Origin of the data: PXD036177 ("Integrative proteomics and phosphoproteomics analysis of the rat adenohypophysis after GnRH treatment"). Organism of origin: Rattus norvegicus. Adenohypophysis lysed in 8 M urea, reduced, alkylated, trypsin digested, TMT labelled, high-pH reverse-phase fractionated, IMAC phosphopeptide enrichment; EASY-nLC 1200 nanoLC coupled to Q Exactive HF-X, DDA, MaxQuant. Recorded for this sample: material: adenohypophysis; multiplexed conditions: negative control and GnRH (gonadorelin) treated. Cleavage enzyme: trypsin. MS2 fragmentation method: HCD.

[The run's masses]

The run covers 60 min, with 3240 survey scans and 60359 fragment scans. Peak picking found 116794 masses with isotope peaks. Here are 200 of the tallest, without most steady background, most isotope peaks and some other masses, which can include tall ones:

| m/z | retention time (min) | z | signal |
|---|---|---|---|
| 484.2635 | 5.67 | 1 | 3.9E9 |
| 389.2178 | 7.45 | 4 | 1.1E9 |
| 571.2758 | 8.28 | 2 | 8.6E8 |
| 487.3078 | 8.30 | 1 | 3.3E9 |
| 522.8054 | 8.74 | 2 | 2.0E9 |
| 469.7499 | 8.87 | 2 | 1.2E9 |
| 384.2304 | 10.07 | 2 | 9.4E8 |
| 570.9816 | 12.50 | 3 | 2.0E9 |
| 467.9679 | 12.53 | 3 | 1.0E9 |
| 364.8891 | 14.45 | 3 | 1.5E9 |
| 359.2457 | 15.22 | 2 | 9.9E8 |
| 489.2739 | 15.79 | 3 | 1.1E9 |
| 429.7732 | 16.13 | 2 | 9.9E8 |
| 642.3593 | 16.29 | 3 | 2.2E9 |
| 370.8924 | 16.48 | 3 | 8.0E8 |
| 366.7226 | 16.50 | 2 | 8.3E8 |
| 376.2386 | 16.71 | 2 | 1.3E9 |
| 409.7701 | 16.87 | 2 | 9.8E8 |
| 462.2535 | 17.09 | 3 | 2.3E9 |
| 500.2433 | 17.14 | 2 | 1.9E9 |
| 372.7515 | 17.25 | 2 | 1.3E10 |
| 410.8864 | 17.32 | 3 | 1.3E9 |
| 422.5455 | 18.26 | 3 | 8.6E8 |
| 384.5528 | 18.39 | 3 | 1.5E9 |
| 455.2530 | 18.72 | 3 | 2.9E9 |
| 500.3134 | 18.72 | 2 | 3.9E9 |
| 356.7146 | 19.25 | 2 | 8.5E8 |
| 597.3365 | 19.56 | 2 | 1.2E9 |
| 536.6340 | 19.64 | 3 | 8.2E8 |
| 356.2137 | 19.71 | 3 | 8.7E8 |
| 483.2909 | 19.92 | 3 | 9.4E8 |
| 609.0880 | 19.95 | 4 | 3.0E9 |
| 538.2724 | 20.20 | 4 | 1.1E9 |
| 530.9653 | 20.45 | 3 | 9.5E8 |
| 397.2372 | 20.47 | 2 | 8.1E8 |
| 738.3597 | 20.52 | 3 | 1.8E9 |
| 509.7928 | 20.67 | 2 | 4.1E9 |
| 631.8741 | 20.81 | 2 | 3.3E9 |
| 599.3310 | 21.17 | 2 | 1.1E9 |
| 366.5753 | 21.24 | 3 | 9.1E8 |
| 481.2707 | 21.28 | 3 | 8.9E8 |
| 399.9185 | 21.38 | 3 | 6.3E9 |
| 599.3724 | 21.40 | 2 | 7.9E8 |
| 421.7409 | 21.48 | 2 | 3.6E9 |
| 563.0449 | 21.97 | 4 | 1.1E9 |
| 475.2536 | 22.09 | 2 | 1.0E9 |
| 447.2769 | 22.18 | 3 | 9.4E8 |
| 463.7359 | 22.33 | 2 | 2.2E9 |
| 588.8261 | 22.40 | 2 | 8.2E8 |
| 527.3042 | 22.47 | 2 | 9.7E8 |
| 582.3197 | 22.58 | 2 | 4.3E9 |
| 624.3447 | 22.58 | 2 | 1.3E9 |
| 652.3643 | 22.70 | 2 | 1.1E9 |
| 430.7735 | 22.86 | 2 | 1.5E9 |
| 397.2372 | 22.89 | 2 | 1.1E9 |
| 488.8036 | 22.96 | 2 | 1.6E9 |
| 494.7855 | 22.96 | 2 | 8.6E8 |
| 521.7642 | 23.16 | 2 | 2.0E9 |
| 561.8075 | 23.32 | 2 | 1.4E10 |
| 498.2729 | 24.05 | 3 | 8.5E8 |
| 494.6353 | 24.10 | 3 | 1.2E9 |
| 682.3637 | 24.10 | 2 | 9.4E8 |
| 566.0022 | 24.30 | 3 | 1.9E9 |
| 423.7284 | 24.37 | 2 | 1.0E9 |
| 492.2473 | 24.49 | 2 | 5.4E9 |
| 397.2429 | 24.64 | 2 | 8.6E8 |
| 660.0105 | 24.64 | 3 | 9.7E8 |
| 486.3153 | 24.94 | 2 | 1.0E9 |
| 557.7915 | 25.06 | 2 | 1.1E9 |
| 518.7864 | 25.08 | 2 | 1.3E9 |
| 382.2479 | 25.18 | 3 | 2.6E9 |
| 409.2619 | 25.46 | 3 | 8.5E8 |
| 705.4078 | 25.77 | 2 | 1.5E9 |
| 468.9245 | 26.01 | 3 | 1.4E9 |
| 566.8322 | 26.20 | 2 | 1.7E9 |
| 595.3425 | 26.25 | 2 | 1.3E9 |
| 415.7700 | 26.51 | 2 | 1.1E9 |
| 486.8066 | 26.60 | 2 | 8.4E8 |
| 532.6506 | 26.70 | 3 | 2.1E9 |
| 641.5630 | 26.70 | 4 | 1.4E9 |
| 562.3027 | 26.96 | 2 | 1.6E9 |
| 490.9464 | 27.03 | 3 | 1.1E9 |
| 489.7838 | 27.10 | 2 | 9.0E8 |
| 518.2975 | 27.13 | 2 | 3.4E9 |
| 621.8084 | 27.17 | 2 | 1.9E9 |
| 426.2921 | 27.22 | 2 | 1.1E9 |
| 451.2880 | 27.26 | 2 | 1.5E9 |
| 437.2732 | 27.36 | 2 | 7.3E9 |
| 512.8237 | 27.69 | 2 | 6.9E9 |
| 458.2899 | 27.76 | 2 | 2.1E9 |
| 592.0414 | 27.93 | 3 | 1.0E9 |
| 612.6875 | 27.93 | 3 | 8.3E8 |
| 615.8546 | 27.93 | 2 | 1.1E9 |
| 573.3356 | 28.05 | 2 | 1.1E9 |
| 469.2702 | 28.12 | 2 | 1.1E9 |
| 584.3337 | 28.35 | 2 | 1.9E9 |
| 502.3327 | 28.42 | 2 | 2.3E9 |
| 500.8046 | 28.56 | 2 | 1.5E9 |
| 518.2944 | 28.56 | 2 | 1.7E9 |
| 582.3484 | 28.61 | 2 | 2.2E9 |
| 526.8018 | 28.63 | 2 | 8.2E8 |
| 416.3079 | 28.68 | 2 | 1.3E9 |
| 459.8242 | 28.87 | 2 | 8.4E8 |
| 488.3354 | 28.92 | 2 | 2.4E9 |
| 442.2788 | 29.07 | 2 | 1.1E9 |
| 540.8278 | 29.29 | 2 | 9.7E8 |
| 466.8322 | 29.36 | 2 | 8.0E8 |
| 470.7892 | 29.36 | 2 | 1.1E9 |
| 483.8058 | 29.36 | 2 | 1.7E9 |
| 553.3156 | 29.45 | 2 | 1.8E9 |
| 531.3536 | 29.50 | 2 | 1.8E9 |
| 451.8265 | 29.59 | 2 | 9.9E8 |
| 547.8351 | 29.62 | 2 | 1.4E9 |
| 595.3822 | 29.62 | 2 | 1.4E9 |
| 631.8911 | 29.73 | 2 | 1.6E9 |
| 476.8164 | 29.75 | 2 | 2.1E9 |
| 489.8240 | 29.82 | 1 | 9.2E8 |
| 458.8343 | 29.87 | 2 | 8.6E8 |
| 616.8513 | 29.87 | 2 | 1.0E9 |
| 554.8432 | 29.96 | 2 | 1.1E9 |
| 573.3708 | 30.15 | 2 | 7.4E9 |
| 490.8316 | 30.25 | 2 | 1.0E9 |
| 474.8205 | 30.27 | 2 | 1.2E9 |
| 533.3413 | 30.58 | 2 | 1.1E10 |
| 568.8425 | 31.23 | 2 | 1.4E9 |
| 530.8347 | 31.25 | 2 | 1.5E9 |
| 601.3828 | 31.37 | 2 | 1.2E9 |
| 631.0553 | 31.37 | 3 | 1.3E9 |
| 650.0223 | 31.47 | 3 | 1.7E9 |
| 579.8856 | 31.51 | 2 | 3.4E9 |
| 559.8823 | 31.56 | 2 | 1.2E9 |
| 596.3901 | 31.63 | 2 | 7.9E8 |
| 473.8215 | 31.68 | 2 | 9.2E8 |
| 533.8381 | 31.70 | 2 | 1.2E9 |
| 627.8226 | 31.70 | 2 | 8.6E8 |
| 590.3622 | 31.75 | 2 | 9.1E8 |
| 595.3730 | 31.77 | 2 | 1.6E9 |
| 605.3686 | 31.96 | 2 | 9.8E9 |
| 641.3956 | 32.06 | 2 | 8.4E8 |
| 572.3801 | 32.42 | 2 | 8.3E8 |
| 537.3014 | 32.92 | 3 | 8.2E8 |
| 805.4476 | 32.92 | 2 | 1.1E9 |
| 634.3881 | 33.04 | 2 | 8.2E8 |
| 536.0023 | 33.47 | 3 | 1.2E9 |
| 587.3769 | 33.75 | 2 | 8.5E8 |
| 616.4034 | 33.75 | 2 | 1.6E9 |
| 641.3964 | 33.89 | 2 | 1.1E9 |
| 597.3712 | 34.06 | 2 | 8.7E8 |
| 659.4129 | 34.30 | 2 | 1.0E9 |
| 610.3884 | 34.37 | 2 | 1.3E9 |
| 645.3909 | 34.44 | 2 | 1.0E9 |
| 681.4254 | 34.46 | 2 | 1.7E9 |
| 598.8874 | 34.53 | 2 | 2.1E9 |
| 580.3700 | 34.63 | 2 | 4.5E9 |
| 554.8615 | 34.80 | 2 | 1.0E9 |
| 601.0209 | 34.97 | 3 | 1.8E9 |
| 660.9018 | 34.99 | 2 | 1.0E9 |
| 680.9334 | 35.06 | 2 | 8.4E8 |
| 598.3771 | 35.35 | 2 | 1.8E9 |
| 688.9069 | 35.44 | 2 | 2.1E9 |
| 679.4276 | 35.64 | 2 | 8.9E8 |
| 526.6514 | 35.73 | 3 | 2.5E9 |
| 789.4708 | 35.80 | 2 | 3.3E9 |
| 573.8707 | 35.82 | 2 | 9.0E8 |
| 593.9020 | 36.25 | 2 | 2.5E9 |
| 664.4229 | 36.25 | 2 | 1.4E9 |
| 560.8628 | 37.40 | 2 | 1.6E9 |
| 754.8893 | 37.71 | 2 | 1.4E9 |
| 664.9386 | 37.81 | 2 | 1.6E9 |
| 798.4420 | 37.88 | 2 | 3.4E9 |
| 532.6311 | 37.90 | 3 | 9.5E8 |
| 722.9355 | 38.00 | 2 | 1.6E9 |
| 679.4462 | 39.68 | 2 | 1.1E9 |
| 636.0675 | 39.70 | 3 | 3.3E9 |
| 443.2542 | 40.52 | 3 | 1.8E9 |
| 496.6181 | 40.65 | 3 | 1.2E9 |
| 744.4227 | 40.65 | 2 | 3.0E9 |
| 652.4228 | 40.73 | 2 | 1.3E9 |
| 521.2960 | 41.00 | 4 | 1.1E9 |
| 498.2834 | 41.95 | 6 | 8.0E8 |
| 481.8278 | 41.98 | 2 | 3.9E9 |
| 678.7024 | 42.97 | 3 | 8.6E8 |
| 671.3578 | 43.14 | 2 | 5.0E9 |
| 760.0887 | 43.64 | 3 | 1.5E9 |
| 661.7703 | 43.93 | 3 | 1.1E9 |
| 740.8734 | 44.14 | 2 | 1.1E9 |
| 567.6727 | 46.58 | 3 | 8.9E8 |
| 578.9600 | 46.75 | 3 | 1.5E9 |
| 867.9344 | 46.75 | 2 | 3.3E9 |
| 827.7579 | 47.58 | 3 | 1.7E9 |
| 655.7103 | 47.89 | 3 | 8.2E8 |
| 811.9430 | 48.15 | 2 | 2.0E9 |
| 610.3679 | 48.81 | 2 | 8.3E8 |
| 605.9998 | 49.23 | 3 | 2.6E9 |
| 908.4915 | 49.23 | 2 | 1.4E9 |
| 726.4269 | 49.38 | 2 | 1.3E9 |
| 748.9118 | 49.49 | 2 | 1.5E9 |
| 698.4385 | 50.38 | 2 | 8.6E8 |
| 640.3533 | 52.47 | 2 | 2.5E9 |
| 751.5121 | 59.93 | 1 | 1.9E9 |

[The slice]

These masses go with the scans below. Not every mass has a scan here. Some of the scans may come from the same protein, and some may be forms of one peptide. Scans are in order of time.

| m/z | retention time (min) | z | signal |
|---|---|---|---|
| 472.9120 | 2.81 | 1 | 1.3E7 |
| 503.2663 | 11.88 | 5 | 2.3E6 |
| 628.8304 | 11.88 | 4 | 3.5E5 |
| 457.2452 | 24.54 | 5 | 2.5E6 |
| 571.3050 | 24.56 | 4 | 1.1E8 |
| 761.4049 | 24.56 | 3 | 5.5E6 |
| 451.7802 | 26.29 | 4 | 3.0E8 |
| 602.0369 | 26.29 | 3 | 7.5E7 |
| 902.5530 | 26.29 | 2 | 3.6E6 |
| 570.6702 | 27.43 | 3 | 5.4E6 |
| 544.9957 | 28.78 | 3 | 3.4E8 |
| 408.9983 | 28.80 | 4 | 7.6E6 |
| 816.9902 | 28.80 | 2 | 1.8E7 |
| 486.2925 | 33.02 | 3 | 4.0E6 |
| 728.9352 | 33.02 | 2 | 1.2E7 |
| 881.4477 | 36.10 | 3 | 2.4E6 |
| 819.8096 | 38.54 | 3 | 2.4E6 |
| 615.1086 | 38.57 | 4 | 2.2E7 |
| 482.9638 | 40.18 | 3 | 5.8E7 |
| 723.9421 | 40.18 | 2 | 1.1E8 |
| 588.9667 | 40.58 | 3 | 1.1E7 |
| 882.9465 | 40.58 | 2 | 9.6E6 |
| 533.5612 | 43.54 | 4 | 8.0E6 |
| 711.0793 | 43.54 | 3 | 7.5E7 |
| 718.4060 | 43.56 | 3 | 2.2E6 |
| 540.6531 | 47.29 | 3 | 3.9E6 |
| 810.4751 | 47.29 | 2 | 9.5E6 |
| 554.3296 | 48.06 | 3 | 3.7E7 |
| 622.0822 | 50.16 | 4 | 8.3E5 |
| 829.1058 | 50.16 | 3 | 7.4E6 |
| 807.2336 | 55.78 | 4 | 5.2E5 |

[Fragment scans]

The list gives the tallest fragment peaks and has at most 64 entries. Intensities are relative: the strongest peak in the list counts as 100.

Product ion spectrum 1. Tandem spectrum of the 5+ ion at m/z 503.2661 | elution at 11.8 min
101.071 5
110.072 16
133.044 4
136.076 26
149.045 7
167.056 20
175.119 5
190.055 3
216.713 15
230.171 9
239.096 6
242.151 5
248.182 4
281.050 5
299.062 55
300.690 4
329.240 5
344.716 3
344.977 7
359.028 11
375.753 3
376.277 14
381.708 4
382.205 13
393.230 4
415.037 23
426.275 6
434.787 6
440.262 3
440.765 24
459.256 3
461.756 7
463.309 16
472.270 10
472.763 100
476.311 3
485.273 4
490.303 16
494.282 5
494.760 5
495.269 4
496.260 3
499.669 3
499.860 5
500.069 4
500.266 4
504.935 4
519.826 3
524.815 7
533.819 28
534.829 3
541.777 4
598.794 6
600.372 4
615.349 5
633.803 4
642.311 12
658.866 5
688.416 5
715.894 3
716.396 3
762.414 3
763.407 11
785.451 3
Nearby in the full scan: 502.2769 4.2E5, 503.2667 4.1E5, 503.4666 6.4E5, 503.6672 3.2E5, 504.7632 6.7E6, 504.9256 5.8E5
Assigned peaks: 376.28 (y1), 463.31 (y2), 600.37 (y3), 300.69 (y3++), 785.45 (y5), 393.23 (y5++), 461.76 (y6++), 541.78 (y7++), 598.79 (y8++), 642.31 (y9++), 375.75 (b2++), 426.28 (b3++), 490.30 (b4++), 533.82 (b5++), 615.35 (b6++), 658.87 (b7++), 715.89 (b8++), 633.80 (y9-NH3++), 524.82 (b5-H2O++), 499.67 (prec-H2O^5), 499.86 (prec-NH3^5), 101.07 (imm. Q), 110.07 (imm. H), 133.04 (imm. C(cam)), 136.08 (imm. Y), 230.17 (cleaved tag), 716.40 (b8++ isotope)
Proposed peptide: [TMT6plex]-K[TMT6plex]YTQSYSNC[Carbamidomethyl]HGQHSK[TMT6plex]
P(correct): 99%
Protein: Alpha-1-macroglobulin (A1m, Q63041)

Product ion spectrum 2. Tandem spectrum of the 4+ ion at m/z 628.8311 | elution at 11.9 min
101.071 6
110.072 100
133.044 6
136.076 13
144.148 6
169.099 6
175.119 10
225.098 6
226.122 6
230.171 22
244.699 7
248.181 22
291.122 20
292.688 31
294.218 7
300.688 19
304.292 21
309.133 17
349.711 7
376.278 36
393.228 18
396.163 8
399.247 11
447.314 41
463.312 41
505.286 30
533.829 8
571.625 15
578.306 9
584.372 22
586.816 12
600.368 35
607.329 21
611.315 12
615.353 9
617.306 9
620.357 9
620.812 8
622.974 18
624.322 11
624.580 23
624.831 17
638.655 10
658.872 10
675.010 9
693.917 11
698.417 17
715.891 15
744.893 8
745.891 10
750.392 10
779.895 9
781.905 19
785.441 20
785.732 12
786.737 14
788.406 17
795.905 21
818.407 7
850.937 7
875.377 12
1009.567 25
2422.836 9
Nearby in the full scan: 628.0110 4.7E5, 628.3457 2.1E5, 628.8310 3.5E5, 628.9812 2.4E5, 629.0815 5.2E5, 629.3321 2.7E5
Same neutral mass as scan 1, in a different charge state and at about the same time. Shared peaks include scan 1's b7++, b8++, y1, y2, y3, y3++, y5 and y5++.
Assigned peaks: 376.28 (y1), 463.31 (y2), 600.37 (y3), 300.69 (y3++), 785.44 (y5), 393.23 (y5++), 294.22 (b1++), 533.83 (b5++), 615.35 (b6++), 658.87 (b7++), 715.89 (b8++), 795.91 (b9++), 624.32 (prec-H2O++++), 624.58 (prec-NH3++++), 101.07 (imm. Q), 110.07 (imm. H), 133.04 (imm. C(cam)), 136.08 (imm. Y), 230.17 (cleaved tag), 624.83 (prec-NH3++++ isotope)
Proposed peptide: [TMT6plex]-K[TMT6plex]YTQSYSNC[Carbamidomethyl]HGQHSK[TMT6plex]
P(correct): 99%
Protein: Alpha-1-macroglobulin (A1m, Q63041)

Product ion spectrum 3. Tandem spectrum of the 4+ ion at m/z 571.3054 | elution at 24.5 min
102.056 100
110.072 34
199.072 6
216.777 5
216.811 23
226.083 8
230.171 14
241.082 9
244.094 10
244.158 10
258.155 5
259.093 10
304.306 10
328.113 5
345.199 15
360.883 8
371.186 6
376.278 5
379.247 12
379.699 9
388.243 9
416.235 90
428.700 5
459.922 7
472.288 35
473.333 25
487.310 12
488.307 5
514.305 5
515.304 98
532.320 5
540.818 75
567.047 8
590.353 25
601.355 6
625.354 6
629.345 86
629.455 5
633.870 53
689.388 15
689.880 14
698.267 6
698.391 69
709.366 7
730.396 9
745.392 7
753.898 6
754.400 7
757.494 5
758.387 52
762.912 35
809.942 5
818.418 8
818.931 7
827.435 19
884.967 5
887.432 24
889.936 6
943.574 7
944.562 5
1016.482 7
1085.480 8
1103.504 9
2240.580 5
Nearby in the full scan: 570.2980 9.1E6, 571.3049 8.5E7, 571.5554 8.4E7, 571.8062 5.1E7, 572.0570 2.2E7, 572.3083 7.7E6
Assigned peaks: 376.28 (y1), 473.33 (y2), 757.49 (y4), 379.25 (y4++), 943.57 (y5), 472.29 (y5++), 540.82 (y6++), 360.88 (y6+++), 590.35 (y7++), 633.87 (y8++), 698.39 (y9++), 762.91 (y10++), 827.44 (y11++), 345.20 (b1), 416.24 (b2), 515.30 (b3), 629.35 (b4), 758.39 (b5), 887.43 (b6), 1016.48 (b7), 1103.50 (b8), 625.35 (y8-NH3++), 689.39 (y9-H2O++), 689.88 (y9-NH3++), 753.90 (y10-H2O++), 754.40 (y10-NH3++), 818.42 (y11-H2O++), 818.93 (y11-NH3++), 388.24 (a2), 487.31 (a3), 601.36 (a4), 730.40 (a5), 567.05 (prec-NH3++++), 226.08 (internal-NE-H2O), 241.08 (internal-EE-H2O), 244.09 (internal-NE), 259.09 (internal-EE), 102.06 (imm. E), 110.07 (imm. H), 230.17 (cleaved tag)
Proposed peptide: [TMT6plex]-DAVNEEESVHWQRPK[TMT6plex]
P(correct): 99%
Protein: Alpha-1-macroglobulin (A1m, Q63041)

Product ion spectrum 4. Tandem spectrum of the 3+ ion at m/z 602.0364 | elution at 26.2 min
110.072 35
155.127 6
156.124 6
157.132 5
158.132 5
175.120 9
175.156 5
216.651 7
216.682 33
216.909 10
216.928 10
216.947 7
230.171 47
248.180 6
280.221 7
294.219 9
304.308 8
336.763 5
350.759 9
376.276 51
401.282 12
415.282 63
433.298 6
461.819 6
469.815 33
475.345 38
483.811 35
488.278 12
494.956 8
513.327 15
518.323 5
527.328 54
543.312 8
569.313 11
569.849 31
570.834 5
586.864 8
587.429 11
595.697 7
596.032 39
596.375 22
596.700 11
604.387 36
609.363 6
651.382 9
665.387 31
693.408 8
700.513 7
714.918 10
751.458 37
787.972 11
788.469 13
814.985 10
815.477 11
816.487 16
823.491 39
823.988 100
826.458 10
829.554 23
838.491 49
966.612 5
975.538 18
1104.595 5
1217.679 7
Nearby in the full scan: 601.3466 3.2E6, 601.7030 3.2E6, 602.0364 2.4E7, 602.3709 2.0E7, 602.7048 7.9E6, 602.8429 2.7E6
Assigned peaks: 376.28 (y1), 475.35 (y2), 604.39 (y3), 751.46 (y4), 838.49 (y5), 975.54 (y6), 488.28 (y6++), 1104.60 (y7), 1217.68 (y8), 587.43 (b1), 294.22 (b1++), 700.51 (b2), 350.76 (b2++), 829.55 (b3), 415.28 (b3++), 966.61 (b4), 483.81 (b4++), 527.33 (b5++), 665.39 (b7++), 714.92 (b8++), 518.32 (b5-H2O++), 596.03 (prec-H2O+++), 110.07 (imm. H), 230.17 (cleaved tag)
Proposed peptide: [TMT6plex]-K[TMT6plex]IEHSFEVK[TMT6plex]
P(correct): 99%
Protein: Alpha-1-macroglobulin (A1m, Q63041)

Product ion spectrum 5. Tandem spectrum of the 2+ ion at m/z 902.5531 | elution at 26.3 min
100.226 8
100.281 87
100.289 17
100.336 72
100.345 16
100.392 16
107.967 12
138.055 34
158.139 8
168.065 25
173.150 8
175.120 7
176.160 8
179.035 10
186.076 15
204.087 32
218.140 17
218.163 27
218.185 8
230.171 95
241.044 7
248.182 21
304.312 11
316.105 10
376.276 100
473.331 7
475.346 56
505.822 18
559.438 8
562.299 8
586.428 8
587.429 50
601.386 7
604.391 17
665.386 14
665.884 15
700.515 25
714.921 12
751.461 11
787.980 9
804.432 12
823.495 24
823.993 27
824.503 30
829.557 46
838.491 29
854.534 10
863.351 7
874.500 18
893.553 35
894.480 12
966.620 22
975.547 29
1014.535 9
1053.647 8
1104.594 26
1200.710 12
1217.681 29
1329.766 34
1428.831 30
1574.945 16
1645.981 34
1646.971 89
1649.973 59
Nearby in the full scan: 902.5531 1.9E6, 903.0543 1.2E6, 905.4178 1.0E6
The same neutral mass as scan 4, at another charge and at about the same time. The peaks in common include scan 4's y1, y2, y3, y4, y5, y6, y7 and y8.
Assigned peaks: 376.28 (y1), 475.35 (y2), 604.39 (y3), 751.46 (y4), 838.49 (y5), 975.55 (y6), 1104.59 (y7), 1217.68 (y8), 587.43 (b1), 700.52 (b2), 829.56 (b3), 966.62 (b4), 1053.65 (b5), 1200.71 (b6), 1329.77 (b7), 665.39 (b7++), 1428.83 (b8), 714.92 (b8++), 559.44 (a1), 893.55 (prec-H2O++), 230.17 (cleaved tag), 665.88 (b7++ isotope)
Proposed peptide: [TMT6plex]-K[TMT6plex]IEHSFEVK[TMT6plex]
P(correct): 99%
Protein: Alpha-1-macroglobulin (A1m, Q63041)

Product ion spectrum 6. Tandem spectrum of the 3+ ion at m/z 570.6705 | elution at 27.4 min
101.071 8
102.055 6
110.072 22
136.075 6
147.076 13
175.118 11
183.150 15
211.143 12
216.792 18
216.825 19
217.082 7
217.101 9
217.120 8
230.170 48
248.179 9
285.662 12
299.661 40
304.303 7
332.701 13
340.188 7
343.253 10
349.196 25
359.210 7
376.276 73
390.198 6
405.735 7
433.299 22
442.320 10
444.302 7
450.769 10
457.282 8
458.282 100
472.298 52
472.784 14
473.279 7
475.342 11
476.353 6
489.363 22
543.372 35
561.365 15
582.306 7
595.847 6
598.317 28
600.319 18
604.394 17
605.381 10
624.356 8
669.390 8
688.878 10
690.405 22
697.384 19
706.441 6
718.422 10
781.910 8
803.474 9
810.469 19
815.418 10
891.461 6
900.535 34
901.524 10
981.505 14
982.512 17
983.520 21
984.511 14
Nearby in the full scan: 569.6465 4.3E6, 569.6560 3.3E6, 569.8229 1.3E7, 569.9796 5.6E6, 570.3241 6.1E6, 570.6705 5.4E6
Assigned peaks: 376.28 (y1), 433.30 (y2), 561.37 (y3), 690.41 (y4), 803.47 (y5), 900.54 (y6), 450.77 (y6++), 598.32 (b4), 299.66 (b4++), 697.38 (b5), 349.20 (b5++), 810.47 (b6), 405.74 (b6++), 340.19 (b5-H2O++), 669.39 (a5), 101.07 (imm. Q), 102.06 (imm. E), 110.07 (imm. H), 230.17 (cleaved tag)
Proposed peptide: [TMT6plex]-SGSHVLPLEQGK[TMT6plex]
P(correct): 99%
Protein: Alpha-1-macroglobulin (A1m, Q63041)

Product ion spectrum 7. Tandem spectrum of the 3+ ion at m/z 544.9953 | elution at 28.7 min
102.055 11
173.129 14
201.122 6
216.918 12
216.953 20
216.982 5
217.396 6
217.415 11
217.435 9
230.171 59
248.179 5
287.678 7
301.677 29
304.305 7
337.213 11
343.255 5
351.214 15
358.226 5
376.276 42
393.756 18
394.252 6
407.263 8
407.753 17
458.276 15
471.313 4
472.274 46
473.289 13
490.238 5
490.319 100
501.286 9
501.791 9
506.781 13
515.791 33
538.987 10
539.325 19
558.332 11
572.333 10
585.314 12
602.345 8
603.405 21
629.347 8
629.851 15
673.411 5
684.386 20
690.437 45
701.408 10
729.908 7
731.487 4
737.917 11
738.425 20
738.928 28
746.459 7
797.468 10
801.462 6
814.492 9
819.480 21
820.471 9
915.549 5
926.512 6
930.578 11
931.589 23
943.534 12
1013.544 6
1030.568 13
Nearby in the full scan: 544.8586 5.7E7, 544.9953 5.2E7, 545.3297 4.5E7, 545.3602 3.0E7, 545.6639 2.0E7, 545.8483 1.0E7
Assigned peaks: 376.28 (y1), 490.32 (y2), 603.41 (y3), 690.44 (y4), 819.48 (y5), 602.35 (b3), 301.68 (b3++), 701.41 (b4), 351.21 (b4++), 814.49 (b5), 407.75 (b5++), 943.53 (b6), 472.27 (b6++), 1030.57 (b7), 515.79 (b7++), 572.33 (b8++), 629.35 (b9++), 473.29 (y2-NH3), 673.41 (y4-NH3), 337.21 (y4-NH3++), 801.46 (y5-H2O), 915.55 (y6-NH3), 458.28 (y6-NH3++), 585.31 (b3-NH3), 684.39 (b4-NH3), 797.47 (b5-NH3), 926.51 (b6-NH3), 1013.54 (b7-NH3), 506.78 (b7-H2O++), 538.99 (prec-H2O+++), 539.33 (prec-NH3+++), 173.13 (internal-SL-CO), 201.12 (internal-SL), 102.06 (imm. E), 230.17 (cleaved tag)
Proposed peptide: [TMT6plex]-RSEVLESLNK[TMT6plex]
P(correct): 99%
Protein: Alpha-1-macroglobulin (A1m, Q63041)

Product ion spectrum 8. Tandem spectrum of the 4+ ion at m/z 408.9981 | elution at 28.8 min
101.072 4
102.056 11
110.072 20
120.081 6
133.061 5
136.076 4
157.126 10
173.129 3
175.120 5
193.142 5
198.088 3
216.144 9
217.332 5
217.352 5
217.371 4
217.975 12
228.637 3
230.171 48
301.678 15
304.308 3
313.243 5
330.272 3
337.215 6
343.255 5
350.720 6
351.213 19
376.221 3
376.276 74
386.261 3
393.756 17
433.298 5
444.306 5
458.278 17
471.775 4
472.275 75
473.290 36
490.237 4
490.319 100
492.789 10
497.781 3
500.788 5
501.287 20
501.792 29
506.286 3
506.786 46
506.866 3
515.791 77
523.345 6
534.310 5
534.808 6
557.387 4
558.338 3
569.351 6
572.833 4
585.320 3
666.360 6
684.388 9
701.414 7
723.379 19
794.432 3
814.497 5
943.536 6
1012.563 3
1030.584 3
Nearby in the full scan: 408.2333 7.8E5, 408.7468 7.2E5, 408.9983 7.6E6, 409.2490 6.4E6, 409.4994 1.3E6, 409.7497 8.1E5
Same neutral mass as scan 7, at another charge and at about the same time. Shared peaks include scan 7's b4++, b5, b6, b6++, b7, b7++, y1 and y2.
Assigned peaks: 376.28 (y1), 490.32 (y2), 301.68 (b3++), 701.41 (b4), 351.21 (b4++), 814.50 (b5), 943.54 (b6), 472.28 (b6++), 1030.58 (b7), 515.79 (b7++), 473.29 (y2-NH3), 585.32 (b3-NH3), 684.39 (b4-NH3), 1012.56 (b7-H2O), 506.79 (b7-H2O++), 102.06 (imm. E), 230.17 (cleaved tag)
Proposed peptide: [TMT6plex]-RSEVLESLNK[TMT6plex]
P(correct): 99%
Protein: Alpha-1-macroglobulin (A1m, Q63041)

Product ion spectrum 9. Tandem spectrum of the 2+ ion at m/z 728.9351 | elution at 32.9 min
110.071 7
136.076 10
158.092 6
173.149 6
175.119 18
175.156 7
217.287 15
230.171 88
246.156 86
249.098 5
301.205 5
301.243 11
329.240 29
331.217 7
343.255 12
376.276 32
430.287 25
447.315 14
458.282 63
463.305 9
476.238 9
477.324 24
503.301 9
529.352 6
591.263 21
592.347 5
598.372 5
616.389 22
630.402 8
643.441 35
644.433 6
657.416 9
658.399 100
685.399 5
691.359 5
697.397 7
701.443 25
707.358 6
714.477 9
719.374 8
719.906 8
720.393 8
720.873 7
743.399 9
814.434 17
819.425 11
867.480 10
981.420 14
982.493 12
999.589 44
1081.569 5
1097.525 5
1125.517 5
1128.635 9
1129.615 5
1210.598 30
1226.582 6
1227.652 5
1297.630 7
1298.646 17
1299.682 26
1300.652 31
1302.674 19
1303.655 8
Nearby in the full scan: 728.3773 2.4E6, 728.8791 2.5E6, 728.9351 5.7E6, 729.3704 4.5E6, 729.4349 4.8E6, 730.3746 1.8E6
Assigned peaks: 376.28 (y1), 447.32 (y2), 643.44 (y4), 714.48 (y5), 999.59 (y8), 1128.64 (y9), 329.24 (b1), 458.28 (b2), 743.40 (b5), 814.43 (b6), 529.35 (y3-NH3), 301.24 (a1), 430.29 (a2), 230.17 (cleaved tag)
Proposed peptide: [TMT6plex]-VEPGMAPVAK[TMT6plex]
P(correct): 99%
Protein: Alpha-1-macroglobulin (A1m, Q63041)

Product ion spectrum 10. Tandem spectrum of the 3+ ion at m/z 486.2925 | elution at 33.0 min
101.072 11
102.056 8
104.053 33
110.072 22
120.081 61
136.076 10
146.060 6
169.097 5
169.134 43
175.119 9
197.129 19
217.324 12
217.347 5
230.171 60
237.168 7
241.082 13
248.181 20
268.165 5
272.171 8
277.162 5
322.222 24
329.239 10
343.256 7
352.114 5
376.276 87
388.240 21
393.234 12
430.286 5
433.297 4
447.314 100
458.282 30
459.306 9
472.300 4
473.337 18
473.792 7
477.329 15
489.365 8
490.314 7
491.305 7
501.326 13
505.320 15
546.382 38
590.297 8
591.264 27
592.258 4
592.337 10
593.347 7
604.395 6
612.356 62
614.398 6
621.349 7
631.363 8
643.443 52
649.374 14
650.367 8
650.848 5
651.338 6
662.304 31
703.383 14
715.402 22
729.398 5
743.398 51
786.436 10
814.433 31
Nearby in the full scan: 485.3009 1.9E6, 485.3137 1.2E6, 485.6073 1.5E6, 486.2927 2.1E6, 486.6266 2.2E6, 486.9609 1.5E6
The same neutral mass as scan 9, in a different charge state and at about the same time. Recurring here: that scan's b1, b2, b5, b6, y1 and y2.
Assigned peaks: 376.28 (y1), 447.31 (y2), 546.38 (y3), 322.22 (y4++), 329.24 (b1), 458.28 (b2), 612.36 (b4), 743.40 (b5), 814.43 (b6), 430.29 (a2), 715.40 (a5), 786.44 (a6), 169.10 (internal-AP), 169.13 (internal-PV-CO), 197.13 (internal-PV), 268.17 (internal-APV), 102.06 (imm. E), 104.05 (imm. M), 230.17 (cleaved tag)
Proposed peptide: [TMT6plex]-VEPGMAPVAK[TMT6plex]
P(correct): 99%
Protein: Alpha-1-macroglobulin (A1m, Q63041)

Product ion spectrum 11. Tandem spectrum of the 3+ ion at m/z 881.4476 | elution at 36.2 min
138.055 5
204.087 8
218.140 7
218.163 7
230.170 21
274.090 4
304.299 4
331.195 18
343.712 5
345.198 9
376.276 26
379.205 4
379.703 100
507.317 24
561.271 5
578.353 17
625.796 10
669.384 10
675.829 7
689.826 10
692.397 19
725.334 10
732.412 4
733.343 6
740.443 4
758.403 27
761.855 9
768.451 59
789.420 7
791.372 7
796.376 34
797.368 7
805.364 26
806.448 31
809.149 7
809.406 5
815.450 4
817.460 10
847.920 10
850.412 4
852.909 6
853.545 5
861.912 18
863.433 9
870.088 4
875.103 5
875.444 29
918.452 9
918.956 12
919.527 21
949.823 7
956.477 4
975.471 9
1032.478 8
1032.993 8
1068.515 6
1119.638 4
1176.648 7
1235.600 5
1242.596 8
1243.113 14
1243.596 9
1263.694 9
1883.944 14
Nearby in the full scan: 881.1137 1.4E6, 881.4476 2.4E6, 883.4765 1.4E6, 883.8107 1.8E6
Assigned peaks: 376.28 (y1), 507.32 (y2), 578.35 (y3), 692.40 (y4), 806.45 (y5), 919.53 (y6), 1119.64 (y8), 1176.65 (y9), 1263.69 (y10), 1883.94 (y15), 758.40 (b4), 379.70 (b4++), 975.47 (b6), 625.80 (b8++), 689.83 (b9++), 733.34 (b10++), 761.86 (b11++), 805.36 (b12++), 861.91 (b13++), 918.45 (b14++), 1032.48 (b16++), 789.42 (y5-NH3), 852.91 (b13-H2O++), 875.10 (prec-H2O+++), 875.44 (prec-NH3+++), 230.17 (cleaved tag), 918.96 (b14++ isotope)
Proposed peptide: [TMT6plex]-QREN[Deamidated]GC[Carbamidomethyl]FQQSGSLLNNAMK[TMT6plex] isolated at M+1
P(correct): 80%
Also possible: [TMT6plex]-Q[Deamidated]RENGC[Carbamidomethyl]FQQSGSLLNNAMK[TMT6plex] isolated at M+1, 5%
Protein: Alpha-1-macroglobulin (A1m, Q63041)

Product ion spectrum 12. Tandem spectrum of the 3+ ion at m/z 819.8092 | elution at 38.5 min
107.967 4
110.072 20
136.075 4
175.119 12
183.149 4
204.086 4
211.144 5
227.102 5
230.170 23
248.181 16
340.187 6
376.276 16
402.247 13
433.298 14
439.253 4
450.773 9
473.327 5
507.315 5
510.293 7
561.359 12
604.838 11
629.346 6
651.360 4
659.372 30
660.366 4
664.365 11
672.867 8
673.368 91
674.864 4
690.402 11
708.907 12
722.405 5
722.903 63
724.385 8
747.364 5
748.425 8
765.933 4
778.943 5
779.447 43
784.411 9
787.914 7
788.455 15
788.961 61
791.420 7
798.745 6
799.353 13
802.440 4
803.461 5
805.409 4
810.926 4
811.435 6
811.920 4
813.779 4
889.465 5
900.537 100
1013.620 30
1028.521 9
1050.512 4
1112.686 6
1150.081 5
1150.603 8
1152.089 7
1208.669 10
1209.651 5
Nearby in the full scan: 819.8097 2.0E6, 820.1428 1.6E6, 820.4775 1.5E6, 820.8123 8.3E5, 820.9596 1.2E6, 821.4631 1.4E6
Assigned peaks: 376.28 (y1), 433.30 (y2), 561.36 (y3), 690.40 (y4), 402.25 (y5++), 900.54 (y6), 450.77 (y6++), 1013.62 (y7), 507.32 (y7++), 1112.69 (y8), 673.37 (y4-NH3), 340.19 (internal-PLE), 110.07 (imm. H), 230.17 (cleaved tag)
Proposed peptide: [TMT6plex]-ARGSIFNSGSHVLPLEQGK[TMT6plex] isolated at M+2
P(correct): 75%
Also possible: none of these, 25%
Protein: Alpha-1-macroglobulin (A1m, Q63041), if the peptide is right

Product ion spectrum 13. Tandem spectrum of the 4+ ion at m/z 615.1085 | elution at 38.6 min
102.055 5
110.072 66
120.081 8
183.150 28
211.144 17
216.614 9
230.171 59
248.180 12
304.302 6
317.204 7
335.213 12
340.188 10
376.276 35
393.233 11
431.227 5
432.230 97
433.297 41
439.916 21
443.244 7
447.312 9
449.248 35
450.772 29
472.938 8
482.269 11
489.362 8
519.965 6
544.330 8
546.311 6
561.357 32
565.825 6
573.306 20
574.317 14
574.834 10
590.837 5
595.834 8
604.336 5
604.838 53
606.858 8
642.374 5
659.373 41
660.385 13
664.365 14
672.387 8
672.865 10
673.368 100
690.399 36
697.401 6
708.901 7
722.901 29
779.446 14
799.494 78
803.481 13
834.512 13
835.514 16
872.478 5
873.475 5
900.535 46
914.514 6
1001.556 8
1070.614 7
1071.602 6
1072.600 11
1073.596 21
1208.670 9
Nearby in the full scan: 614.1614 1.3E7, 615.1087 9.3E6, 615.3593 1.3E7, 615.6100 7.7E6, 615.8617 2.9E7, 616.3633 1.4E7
Assigned peaks: 376.28 (y1), 433.30 (y2), 561.36 (y3), 690.40 (y4), 803.48 (y5), 900.54 (y6), 450.77 (y6++), 697.40 (y11++), 544.33 (y3-NH3), 672.39 (y4-H2O), 673.37 (y4-NH3), 660.39 (y10-NH3++), 340.19 (internal-PLE), 102.06 (imm. E), 110.07 (imm. H), 120.08 (imm. F), 230.17 (cleaved tag)
Proposed peptide: [TMT6plex]-ARGSIFNSGSHVLPLEQGK[TMT6plex] isolated at M+2
P(correct): 85%
Also possible: none of these, 15%
Protein: Alpha-1-macroglobulin (A1m, Q63041)

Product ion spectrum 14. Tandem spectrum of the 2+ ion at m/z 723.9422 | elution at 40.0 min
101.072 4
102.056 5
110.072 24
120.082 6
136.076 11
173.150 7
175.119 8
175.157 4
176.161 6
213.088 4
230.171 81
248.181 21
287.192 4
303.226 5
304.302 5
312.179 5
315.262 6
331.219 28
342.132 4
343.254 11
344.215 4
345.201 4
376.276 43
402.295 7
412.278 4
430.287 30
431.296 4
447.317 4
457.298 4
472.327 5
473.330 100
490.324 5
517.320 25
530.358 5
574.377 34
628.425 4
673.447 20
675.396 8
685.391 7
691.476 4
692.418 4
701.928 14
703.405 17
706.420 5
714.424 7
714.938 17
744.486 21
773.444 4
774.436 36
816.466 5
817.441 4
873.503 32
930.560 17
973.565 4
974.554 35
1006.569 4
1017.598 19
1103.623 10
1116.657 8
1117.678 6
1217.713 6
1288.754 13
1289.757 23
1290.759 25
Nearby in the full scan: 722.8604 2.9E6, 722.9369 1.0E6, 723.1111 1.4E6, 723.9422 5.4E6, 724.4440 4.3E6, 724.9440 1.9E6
Assigned peaks: 376.28 (y1), 473.33 (y2), 574.38 (y3), 673.45 (y4), 744.49 (y5), 930.56 (y6), 1017.60 (y7), 1116.66 (y8), 331.22 (b1), 430.29 (b2), 517.32 (b3), 703.41 (b4), 774.44 (b5), 873.50 (b6), 974.55 (b7), 412.28 (b2-H2O), 685.39 (b4-H2O), 303.23 (a1), 402.30 (a2), 714.94 (prec-H2O++), 230.17 (cleaved tag)
Proposed peptide: [TMT6plex]-TVSWAVTPK[TMT6plex]
P(correct): 99%
Protein: Alpha-1-macroglobulin (A1m, Q63041)

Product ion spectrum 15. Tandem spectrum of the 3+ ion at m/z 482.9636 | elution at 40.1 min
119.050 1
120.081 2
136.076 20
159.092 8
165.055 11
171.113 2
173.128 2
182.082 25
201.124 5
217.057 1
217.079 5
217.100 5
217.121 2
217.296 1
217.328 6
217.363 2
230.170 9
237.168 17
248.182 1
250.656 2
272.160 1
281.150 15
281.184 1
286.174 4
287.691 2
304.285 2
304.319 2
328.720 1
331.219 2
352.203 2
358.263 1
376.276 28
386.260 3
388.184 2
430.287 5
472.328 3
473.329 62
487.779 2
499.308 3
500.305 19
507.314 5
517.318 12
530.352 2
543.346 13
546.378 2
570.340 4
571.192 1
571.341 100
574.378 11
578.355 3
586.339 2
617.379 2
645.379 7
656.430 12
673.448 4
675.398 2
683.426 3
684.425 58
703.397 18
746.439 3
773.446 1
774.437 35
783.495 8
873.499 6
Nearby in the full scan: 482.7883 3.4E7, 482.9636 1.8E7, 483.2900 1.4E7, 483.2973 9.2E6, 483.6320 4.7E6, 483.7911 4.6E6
Same neutral mass as scan 14, in a different charge state and at about the same time. The peaks in common include that scan's b3, b4, b5, b6, y1, y2, y3 and y4.
Assigned peaks: 376.28 (y1), 473.33 (y2), 237.17 (y2++), 574.38 (y3), 287.69 (y3++), 673.45 (y4), 331.22 (b1), 430.29 (b2), 517.32 (b3), 703.40 (b4), 774.44 (b5), 873.50 (b6), 358.26 (y1-H2O), 499.31 (b3-H2O), 746.44 (a5), 171.11 (internal-AV), 173.13 (internal-VT-CO), 201.12 (internal-VT), 272.16 (internal-AVT), 159.09 (imm. W), 230.17 (cleaved tag)
Proposed peptide: [TMT6plex]-TVSWAVTPK[TMT6plex]
P(correct): 99%
Protein: Alpha-1-macroglobulin (A1m, Q63041)

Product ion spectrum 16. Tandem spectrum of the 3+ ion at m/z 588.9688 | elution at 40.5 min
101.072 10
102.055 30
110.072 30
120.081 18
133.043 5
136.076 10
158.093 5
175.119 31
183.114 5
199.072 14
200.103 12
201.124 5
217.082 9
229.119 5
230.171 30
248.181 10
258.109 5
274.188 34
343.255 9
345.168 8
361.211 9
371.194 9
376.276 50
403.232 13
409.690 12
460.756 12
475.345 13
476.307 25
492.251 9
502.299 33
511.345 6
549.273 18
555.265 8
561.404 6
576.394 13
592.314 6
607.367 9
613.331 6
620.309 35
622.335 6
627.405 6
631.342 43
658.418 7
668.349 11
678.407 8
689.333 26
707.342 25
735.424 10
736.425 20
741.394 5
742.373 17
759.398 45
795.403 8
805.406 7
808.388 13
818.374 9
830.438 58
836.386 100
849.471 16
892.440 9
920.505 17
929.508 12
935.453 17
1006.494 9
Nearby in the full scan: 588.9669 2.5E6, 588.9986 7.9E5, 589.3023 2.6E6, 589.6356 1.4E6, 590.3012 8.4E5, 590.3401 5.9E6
Assigned peaks: 175.12 (y1), 274.19 (y2), 403.23 (y3), 502.30 (y4), 631.34 (y5), 759.40 (y6), 830.44 (y7), 929.51 (y8), 361.21 (b1), 492.25 (b2), 549.27 (b3), 620.31 (b4), 707.34 (b5), 836.39 (b6), 935.45 (b7), 1006.49 (b8), 158.09 (y1-NH3), 613.33 (y5-H2O), 741.39 (y6-H2O), 742.37 (y6-NH3), 689.33 (b5-H2O), 818.37 (b6-H2O), 592.31 (a4), 808.39 (a6), 199.07 (internal-SE-H2O), 200.10 (internal-AQ), 201.12 (internal-EV-CO), 217.08 (internal-SE), 229.12 (internal-EV), 258.11 (internal-QE), 101.07 (imm. Q), 102.06 (imm. E), 230.17 (cleaved tag)
Proposed peptide: [TMT6plex]-MMGASEVAQEVEVR
P(correct): 99%
Protein: Alpha-1-macroglobulin (A1m, Q63041)

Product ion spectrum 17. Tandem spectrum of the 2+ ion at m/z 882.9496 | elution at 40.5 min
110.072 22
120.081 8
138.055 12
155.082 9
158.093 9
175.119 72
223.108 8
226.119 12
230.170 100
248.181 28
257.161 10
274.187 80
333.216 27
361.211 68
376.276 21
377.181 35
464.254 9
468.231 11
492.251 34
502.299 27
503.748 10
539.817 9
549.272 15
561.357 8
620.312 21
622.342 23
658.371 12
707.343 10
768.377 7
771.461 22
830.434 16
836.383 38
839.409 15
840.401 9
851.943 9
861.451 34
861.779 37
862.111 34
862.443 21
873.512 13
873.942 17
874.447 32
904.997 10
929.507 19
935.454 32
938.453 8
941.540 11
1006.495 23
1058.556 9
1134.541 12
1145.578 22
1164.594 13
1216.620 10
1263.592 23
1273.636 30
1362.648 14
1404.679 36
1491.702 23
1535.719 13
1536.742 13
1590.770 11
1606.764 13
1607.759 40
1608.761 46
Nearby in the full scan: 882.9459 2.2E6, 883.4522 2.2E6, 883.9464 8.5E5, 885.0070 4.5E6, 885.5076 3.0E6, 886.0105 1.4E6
The same neutral mass as scan 16, at another charge and at about the same time. Shared peaks include that scan's b6, b7, b8, y1, y2, y4, y7 and y8.
Assigned peaks: 175.12 (y1), 274.19 (y2), 502.30 (y4), 830.43 (y7), 929.51 (y8), 1058.56 (y9), 1145.58 (y10), 1216.62 (y11), 1273.64 (y12), 1404.68 (y13), 361.21 (b1), 492.25 (b2), 549.27 (b3), 620.31 (b4), 707.34 (b5), 836.38 (b6), 935.45 (b7), 1006.50 (b8), 1134.54 (b9), 1263.59 (b10), 1362.65 (b11), 1491.70 (b12), 1590.77 (b13), 158.09 (y1-NH3), 257.16 (y2-NH3), 333.22 (a1), 464.25 (a2), 873.94 (prec-H2O++), 230.17 (cleaved tag), 874.45 (prec-H2O++ isotope)
Proposed peptide: [TMT6plex]-MMGASEVAQEVEVR
P(correct): 99%
Protein: Alpha-1-macroglobulin (A1m, Q63041)

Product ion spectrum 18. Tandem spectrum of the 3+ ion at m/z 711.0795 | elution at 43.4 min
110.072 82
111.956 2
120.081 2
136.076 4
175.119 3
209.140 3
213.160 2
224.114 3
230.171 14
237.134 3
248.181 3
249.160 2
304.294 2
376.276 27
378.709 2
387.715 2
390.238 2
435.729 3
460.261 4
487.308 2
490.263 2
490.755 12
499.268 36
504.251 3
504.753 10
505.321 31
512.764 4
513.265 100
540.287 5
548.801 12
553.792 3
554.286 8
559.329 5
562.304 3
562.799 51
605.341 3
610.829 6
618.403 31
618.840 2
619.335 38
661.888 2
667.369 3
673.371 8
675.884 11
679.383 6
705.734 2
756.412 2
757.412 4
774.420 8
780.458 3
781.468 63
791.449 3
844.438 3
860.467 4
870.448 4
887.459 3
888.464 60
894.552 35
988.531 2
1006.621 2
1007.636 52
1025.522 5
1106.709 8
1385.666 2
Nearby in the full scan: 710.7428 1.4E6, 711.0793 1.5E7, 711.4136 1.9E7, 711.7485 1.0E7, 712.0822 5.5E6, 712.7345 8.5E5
Assigned peaks: 376.28 (y1), 505.32 (y2), 618.40 (y3), 781.47 (y4), 894.55 (y5), 1007.64 (y6), 1106.71 (y7), 460.26 (b2), 559.33 (b3), 673.37 (b4), 774.42 (b5), 888.46 (b6), 1025.52 (b7), 513.27 (b7++), 562.80 (b8++), 675.88 (b10++), 757.41 (b11++), 487.31 (y2-H2O), 756.41 (b5-H2O), 870.45 (b6-H2O), 504.75 (b7-NH3++), 553.79 (b8-H2O++), 554.29 (b8-NH3++), 610.83 (b9-NH3++), 667.37 (b10-NH3++), 860.47 (a6), 209.14 (internal-HV-CO), 213.16 (internal-VL), 237.13 (internal-HV), 390.24 (internal-LIY), 110.07 (imm. H), 136.08 (imm. Y), 230.17 (cleaved tag)
Proposed peptide: [TMT6plex]-TEVNTNHVLIYIEK[TMT6plex]
P(correct): 99%
Protein: Alpha-1-macroglobulin (A1m, Q63041)

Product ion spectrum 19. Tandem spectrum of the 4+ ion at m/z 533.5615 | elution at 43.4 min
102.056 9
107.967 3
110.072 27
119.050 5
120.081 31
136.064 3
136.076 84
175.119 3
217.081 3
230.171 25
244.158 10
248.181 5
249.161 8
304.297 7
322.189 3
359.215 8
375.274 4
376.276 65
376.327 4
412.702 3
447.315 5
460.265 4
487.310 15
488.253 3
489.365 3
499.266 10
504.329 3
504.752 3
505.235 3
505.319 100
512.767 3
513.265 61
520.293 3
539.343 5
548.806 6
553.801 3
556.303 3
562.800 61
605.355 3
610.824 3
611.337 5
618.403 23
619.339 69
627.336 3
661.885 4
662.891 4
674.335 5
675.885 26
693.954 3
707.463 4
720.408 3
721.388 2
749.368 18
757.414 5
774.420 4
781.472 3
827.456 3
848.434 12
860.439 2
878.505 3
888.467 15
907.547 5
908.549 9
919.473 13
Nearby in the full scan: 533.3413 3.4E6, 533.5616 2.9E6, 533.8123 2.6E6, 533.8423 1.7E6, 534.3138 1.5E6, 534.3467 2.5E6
The same neutral mass as scan 18, in a different charge state and at about the same time. The peaks in common include that scan's b7++, b8++, b10++, b11++, y1, y2, y3 and y4.
Assigned peaks: 376.28 (y1), 505.32 (y2), 618.40 (y3), 781.47 (y4), 504.33 (y6++), 460.27 (b2), 774.42 (b5), 888.47 (b6), 513.27 (b7++), 562.80 (b8++), 619.34 (b9++), 675.89 (b10++), 757.41 (b11++), 487.31 (y2-H2O), 244.16 (y2-H2O++), 504.75 (b7-NH3++), 553.80 (b8-H2O++), 610.82 (b9-NH3++), 102.06 (imm. E), 110.07 (imm. H), 136.08 (imm. Y), 230.17 (cleaved tag)
Proposed peptide: [TMT6plex]-TEVNTNHVLIYIEK[TMT6plex]
P(correct): 99%
Protein: Alpha-1-macroglobulin (A1m, Q63041)

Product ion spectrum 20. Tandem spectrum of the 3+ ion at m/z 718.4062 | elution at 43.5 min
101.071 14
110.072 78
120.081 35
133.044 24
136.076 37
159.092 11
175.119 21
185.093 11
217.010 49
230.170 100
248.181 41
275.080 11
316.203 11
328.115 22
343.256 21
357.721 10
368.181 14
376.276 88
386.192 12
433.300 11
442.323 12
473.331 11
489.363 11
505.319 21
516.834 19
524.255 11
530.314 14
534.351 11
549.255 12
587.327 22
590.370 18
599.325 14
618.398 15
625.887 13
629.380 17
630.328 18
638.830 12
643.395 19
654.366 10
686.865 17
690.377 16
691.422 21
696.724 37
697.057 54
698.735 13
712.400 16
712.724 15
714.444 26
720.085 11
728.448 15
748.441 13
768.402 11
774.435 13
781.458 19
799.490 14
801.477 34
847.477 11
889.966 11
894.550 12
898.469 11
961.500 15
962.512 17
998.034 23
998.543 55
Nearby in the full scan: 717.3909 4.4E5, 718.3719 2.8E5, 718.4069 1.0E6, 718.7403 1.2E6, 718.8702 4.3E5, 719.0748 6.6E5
Assigned peaks: no assignments
Proposed peptide: no peptide assigned

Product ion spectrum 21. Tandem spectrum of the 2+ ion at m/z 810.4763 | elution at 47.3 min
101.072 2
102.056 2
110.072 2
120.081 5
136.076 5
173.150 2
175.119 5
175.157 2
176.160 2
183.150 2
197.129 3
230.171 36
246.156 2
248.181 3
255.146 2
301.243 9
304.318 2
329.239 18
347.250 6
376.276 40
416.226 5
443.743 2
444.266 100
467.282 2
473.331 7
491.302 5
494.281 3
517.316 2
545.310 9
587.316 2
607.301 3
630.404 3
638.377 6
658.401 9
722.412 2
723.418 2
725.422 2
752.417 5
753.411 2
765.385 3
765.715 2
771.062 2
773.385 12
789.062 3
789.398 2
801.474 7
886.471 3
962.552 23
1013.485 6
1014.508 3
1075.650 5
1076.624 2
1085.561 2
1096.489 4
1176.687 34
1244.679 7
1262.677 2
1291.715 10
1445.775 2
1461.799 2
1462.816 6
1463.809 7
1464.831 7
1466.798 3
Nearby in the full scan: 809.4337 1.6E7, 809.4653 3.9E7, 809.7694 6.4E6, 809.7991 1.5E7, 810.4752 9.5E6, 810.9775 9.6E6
Assigned peaks: 376.28 (y1), 491.30 (y2), 638.38 (y3), 752.42 (y4), 962.55 (y6), 1075.65 (y7), 1176.69 (y8), 1291.72 (y9), 329.24 (b1), 444.27 (b2), 545.31 (b3), 658.40 (b4), 1244.68 (b9), 301.24 (a1), 517.32 (a3), 630.40 (a4), 801.47 (prec-H2O++), 120.08 (imm. F), 230.17 (cleaved tag)
Proposed peptide: [TMT6plex]-VN[Deamidated]TLPLNFDK[TMT6plex]
P(correct): 99%
Protein: Alpha-1-macroglobulin (A1m, Q63041)

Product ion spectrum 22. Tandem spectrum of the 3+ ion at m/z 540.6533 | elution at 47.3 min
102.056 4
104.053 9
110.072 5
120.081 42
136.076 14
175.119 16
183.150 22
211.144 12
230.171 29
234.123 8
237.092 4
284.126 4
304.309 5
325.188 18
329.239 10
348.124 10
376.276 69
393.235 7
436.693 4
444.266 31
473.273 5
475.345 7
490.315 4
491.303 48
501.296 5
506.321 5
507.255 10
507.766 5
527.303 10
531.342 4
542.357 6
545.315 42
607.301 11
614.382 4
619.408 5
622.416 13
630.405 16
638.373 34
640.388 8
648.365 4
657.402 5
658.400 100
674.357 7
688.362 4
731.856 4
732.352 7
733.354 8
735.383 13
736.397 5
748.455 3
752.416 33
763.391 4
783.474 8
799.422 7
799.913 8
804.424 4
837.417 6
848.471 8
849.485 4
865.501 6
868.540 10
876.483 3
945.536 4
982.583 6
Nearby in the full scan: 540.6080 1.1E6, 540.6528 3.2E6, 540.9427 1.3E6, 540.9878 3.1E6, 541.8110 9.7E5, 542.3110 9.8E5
Same neutral mass as scan 21, in a different charge state and at about the same time. Recurring here: scan 21's b1, b2, b3, b4, y1, y2, y3 and y4.
Assigned peaks: 376.28 (y1), 491.30 (y2), 638.37 (y3), 752.42 (y4), 865.50 (y5), 329.24 (b1), 444.27 (b2), 545.32 (b3), 658.40 (b4), 868.54 (b6), 982.58 (b7), 735.38 (y4-NH3), 848.47 (y5-NH3), 945.54 (y6-NH3), 473.27 (y6-NH3++), 527.30 (b3-H2O), 640.39 (b4-H2O), 630.41 (a4), 183.15 (internal-LP-CO), 211.14 (internal-LP), 325.19 (internal-PLN), 120.08 (imm. F), 230.17 (cleaved tag)
Proposed peptide: [TMT6plex]-VN[Deamidated]TLPLNFDK[TMT6plex]
P(correct): 99%
Protein: Alpha-1-macroglobulin (A1m, Q63041)

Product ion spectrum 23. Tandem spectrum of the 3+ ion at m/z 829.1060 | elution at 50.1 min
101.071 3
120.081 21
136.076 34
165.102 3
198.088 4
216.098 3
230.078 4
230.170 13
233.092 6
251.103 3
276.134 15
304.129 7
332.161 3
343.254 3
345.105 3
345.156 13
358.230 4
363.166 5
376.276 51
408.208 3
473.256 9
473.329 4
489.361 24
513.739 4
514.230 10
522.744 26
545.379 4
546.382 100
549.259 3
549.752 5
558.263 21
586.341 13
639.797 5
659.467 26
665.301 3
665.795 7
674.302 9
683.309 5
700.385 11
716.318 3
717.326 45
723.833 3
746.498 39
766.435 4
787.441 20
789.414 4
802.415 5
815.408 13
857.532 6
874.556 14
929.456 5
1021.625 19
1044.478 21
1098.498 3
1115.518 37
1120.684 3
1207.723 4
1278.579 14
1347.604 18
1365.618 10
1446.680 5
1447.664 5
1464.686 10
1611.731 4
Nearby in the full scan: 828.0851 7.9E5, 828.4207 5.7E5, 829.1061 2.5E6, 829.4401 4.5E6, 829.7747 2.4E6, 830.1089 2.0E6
Assigned peaks: 376.28 (y1), 489.36 (y2), 546.38 (y3), 659.47 (y4), 746.50 (y5), 874.56 (y6), 1021.63 (y7), 1120.68 (y8), 1207.72 (y9), 358.23 (b1), 473.26 (b2), 586.34 (b3), 700.39 (b4), 815.41 (b5), 929.46 (b6), 1044.48 (b7), 1115.52 (b8), 1278.58 (b9), 1365.62 (b10), 1464.69 (b11), 1611.73 (b12), 857.53 (y6-NH3), 1098.50 (b8-NH3), 1347.60 (b10-H2O), 1446.68 (b11-H2O), 1447.66 (b11-NH3), 198.09 (internal-QS-H2O), 216.10 (internal-QS), 230.08 (internal-ND), 233.09 (internal-YS-H2O), 251.10 (internal-YS), 276.13 (internal-FQ), 345.11 (internal-DND), 345.16 (internal-FQS-H2O), 363.17 (internal-FQS), 101.07 (imm. Q), 120.08 (imm. F), 136.08 (imm. Y), 230.17 (cleaved tag)
Proposed peptide: [TMT6plex]-QDLNDNDAYSVFQSIGLK[TMT6plex]
P(correct): 99%
Protein: Alpha-1-macroglobulin (A1m, Q63041)

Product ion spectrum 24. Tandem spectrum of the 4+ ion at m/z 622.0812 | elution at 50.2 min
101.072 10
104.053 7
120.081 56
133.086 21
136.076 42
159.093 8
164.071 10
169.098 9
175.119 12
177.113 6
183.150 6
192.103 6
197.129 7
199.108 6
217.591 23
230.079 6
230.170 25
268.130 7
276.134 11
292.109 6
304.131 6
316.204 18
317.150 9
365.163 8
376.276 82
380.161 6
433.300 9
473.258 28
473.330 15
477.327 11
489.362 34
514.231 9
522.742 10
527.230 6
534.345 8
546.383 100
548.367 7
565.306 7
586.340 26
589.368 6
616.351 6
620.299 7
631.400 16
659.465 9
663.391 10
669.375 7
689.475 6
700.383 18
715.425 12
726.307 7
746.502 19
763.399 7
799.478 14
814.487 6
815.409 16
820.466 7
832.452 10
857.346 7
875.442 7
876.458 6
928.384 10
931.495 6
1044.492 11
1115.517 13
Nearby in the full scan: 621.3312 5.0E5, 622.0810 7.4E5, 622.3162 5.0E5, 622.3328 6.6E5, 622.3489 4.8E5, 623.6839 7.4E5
Same neutral mass as scan 23, in a different charge state and at about the same time. The peaks in common include scan 23's b5, b7, b8, y1, y2, y3, y4 and y5.
Assigned peaks: 376.28 (y1), 489.36 (y2), 546.38 (y3), 659.47 (y4), 746.50 (y5), 473.26 (b2), 586.34 (b3), 700.38 (b4), 815.41 (b5), 1044.49 (b7), 1115.52 (b8), 230.08 (internal-ND), 276.13 (internal-FQ), 101.07 (imm. Q), 120.08 (imm. F), 136.08 (imm. Y), 230.17 (cleaved tag)
Proposed peptide: [TMT6plex]-QDLNDNDAYSVFQSIGLK[TMT6plex]
P(correct): 99%
Protein: Alpha-1-macroglobulin (A1m, Q63041)

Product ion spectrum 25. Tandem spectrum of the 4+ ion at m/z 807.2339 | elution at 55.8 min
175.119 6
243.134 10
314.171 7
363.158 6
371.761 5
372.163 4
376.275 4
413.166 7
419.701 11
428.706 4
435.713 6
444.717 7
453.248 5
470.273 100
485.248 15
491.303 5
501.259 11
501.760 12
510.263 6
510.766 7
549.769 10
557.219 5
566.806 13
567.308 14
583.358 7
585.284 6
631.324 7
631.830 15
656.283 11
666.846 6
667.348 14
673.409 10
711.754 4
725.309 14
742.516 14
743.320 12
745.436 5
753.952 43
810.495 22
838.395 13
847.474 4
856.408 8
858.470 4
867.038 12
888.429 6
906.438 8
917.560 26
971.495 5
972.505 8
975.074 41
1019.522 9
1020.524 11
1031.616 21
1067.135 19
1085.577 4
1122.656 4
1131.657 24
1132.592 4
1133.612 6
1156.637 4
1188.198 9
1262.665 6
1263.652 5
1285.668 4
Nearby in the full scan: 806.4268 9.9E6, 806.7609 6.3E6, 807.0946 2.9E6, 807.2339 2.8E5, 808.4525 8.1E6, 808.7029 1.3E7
Assigned peaks: 175.12 (y1), 753.95 (y11++), 810.50 (y12++), 867.04 (y13++), 1132.59 (y10-NH3), 566.81 (y10-NH3++), 745.44 (y11-NH3++), 567.31 (y10-NH3++ isotope)
Proposed peptide: [TMT6plex]-LFGTFGVISSVRILK[TMT6plex]PGRELPPDIR
P(correct): 30%
Also possible: [TMT6plex]-ATPLSLC[Carbamidomethyl]ALTAVDQSVLLLK[TMT6plex]PEAK[TMT6plex], 25%; none of these, 45%

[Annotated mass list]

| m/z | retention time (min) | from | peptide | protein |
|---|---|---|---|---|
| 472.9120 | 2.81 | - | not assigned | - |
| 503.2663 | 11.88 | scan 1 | [TMT6plex]-K[TMT6plex]YTQSYSNC[Carbamidomethyl]HGQHSK[TMT6plex] | A1m |
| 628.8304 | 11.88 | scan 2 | [TMT6plex]-K[TMT6plex]YTQSYSNC[Carbamidomethyl]HGQHSK[TMT6plex] | A1m |
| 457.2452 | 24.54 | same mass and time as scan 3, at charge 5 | [TMT6plex]-DAVNEEESVHWQRPK[TMT6plex] | A1m |
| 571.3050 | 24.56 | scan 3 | [TMT6plex]-DAVNEEESVHWQRPK[TMT6plex] | A1m |
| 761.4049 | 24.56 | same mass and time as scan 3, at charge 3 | [TMT6plex]-DAVNEEESVHWQRPK[TMT6plex] | A1m |
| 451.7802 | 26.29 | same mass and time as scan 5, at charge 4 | [TMT6plex]-K[TMT6plex]IEHSFEVK[TMT6plex] | A1m |
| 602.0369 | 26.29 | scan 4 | [TMT6plex]-K[TMT6plex]IEHSFEVK[TMT6plex] | A1m |
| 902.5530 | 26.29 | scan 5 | [TMT6plex]-K[TMT6plex]IEHSFEVK[TMT6plex] | A1m |
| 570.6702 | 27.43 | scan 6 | [TMT6plex]-SGSHVLPLEQGK[TMT6plex] | A1m |
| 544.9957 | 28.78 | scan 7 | [TMT6plex]-RSEVLESLNK[TMT6plex] | A1m |
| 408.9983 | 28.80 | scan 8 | [TMT6plex]-RSEVLESLNK[TMT6plex] | A1m |
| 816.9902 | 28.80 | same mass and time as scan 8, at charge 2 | [TMT6plex]-RSEVLESLNK[TMT6plex] | A1m |
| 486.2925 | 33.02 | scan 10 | [TMT6plex]-VEPGMAPVAK[TMT6plex] | A1m |
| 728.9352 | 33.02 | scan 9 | [TMT6plex]-VEPGMAPVAK[TMT6plex] | A1m |
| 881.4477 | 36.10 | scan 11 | [TMT6plex]-QREN[Deamidated]GC[Carbamidomethyl]FQQSGSLLNNAMK[TMT6plex] isolated at M+1 (uncertain) | A1m |
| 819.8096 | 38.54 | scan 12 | [TMT6plex]-ARGSIFNSGSHVLPLEQGK[TMT6plex] isolated at M+2 (uncertain) | A1m, if the peptide is right |
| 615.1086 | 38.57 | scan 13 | [TMT6plex]-ARGSIFNSGSHVLPLEQGK[TMT6plex] isolated at M+2 | A1m |
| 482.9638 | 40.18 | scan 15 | [TMT6plex]-TVSWAVTPK[TMT6plex] | A1m |
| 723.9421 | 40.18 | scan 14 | [TMT6plex]-TVSWAVTPK[TMT6plex] | A1m |
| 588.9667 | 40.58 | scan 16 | [TMT6plex]-MMGASEVAQEVEVR | A1m |
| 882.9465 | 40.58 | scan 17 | [TMT6plex]-MMGASEVAQEVEVR | A1m |
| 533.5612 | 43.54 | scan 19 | [TMT6plex]-TEVNTNHVLIYIEK[TMT6plex] | A1m |
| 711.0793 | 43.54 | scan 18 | [TMT6plex]-TEVNTNHVLIYIEK[TMT6plex] | A1m |
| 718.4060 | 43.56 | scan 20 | not assigned | - |
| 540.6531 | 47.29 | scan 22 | [TMT6plex]-VN[Deamidated]TLPLNFDK[TMT6plex] | A1m |
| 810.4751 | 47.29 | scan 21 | [TMT6plex]-VN[Deamidated]TLPLNFDK[TMT6plex] | A1m |
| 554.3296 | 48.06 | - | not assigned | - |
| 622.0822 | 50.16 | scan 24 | [TMT6plex]-QDLNDNDAYSVFQSIGLK[TMT6plex] | A1m |
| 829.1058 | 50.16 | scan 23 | [TMT6plex]-QDLNDNDAYSVFQSIGLK[TMT6plex] | A1m |
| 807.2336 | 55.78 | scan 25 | [TMT6plex]-LFGTFGVISSVRILK[TMT6plex]PGRELPPDIR (only a guess) | - |

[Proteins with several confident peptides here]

- Scans 1, 2, 3, 4, 5, 6, 7, 8, 9, 10, 11, 13, 14, 15, 16, 17, 18, 19, 21, 22, 23 and 24: 13 peptides of Alpha-1-macroglobulin (A1m, Q63041). These scans cover residues 212-220, 269-283, 500-518, 529-538, 659-676, 729-742, 869-877, 1089-1107, 1177-1201, 1369-1378 and 1432-1445 of its 1500 residues. Scan 12 may belong here too.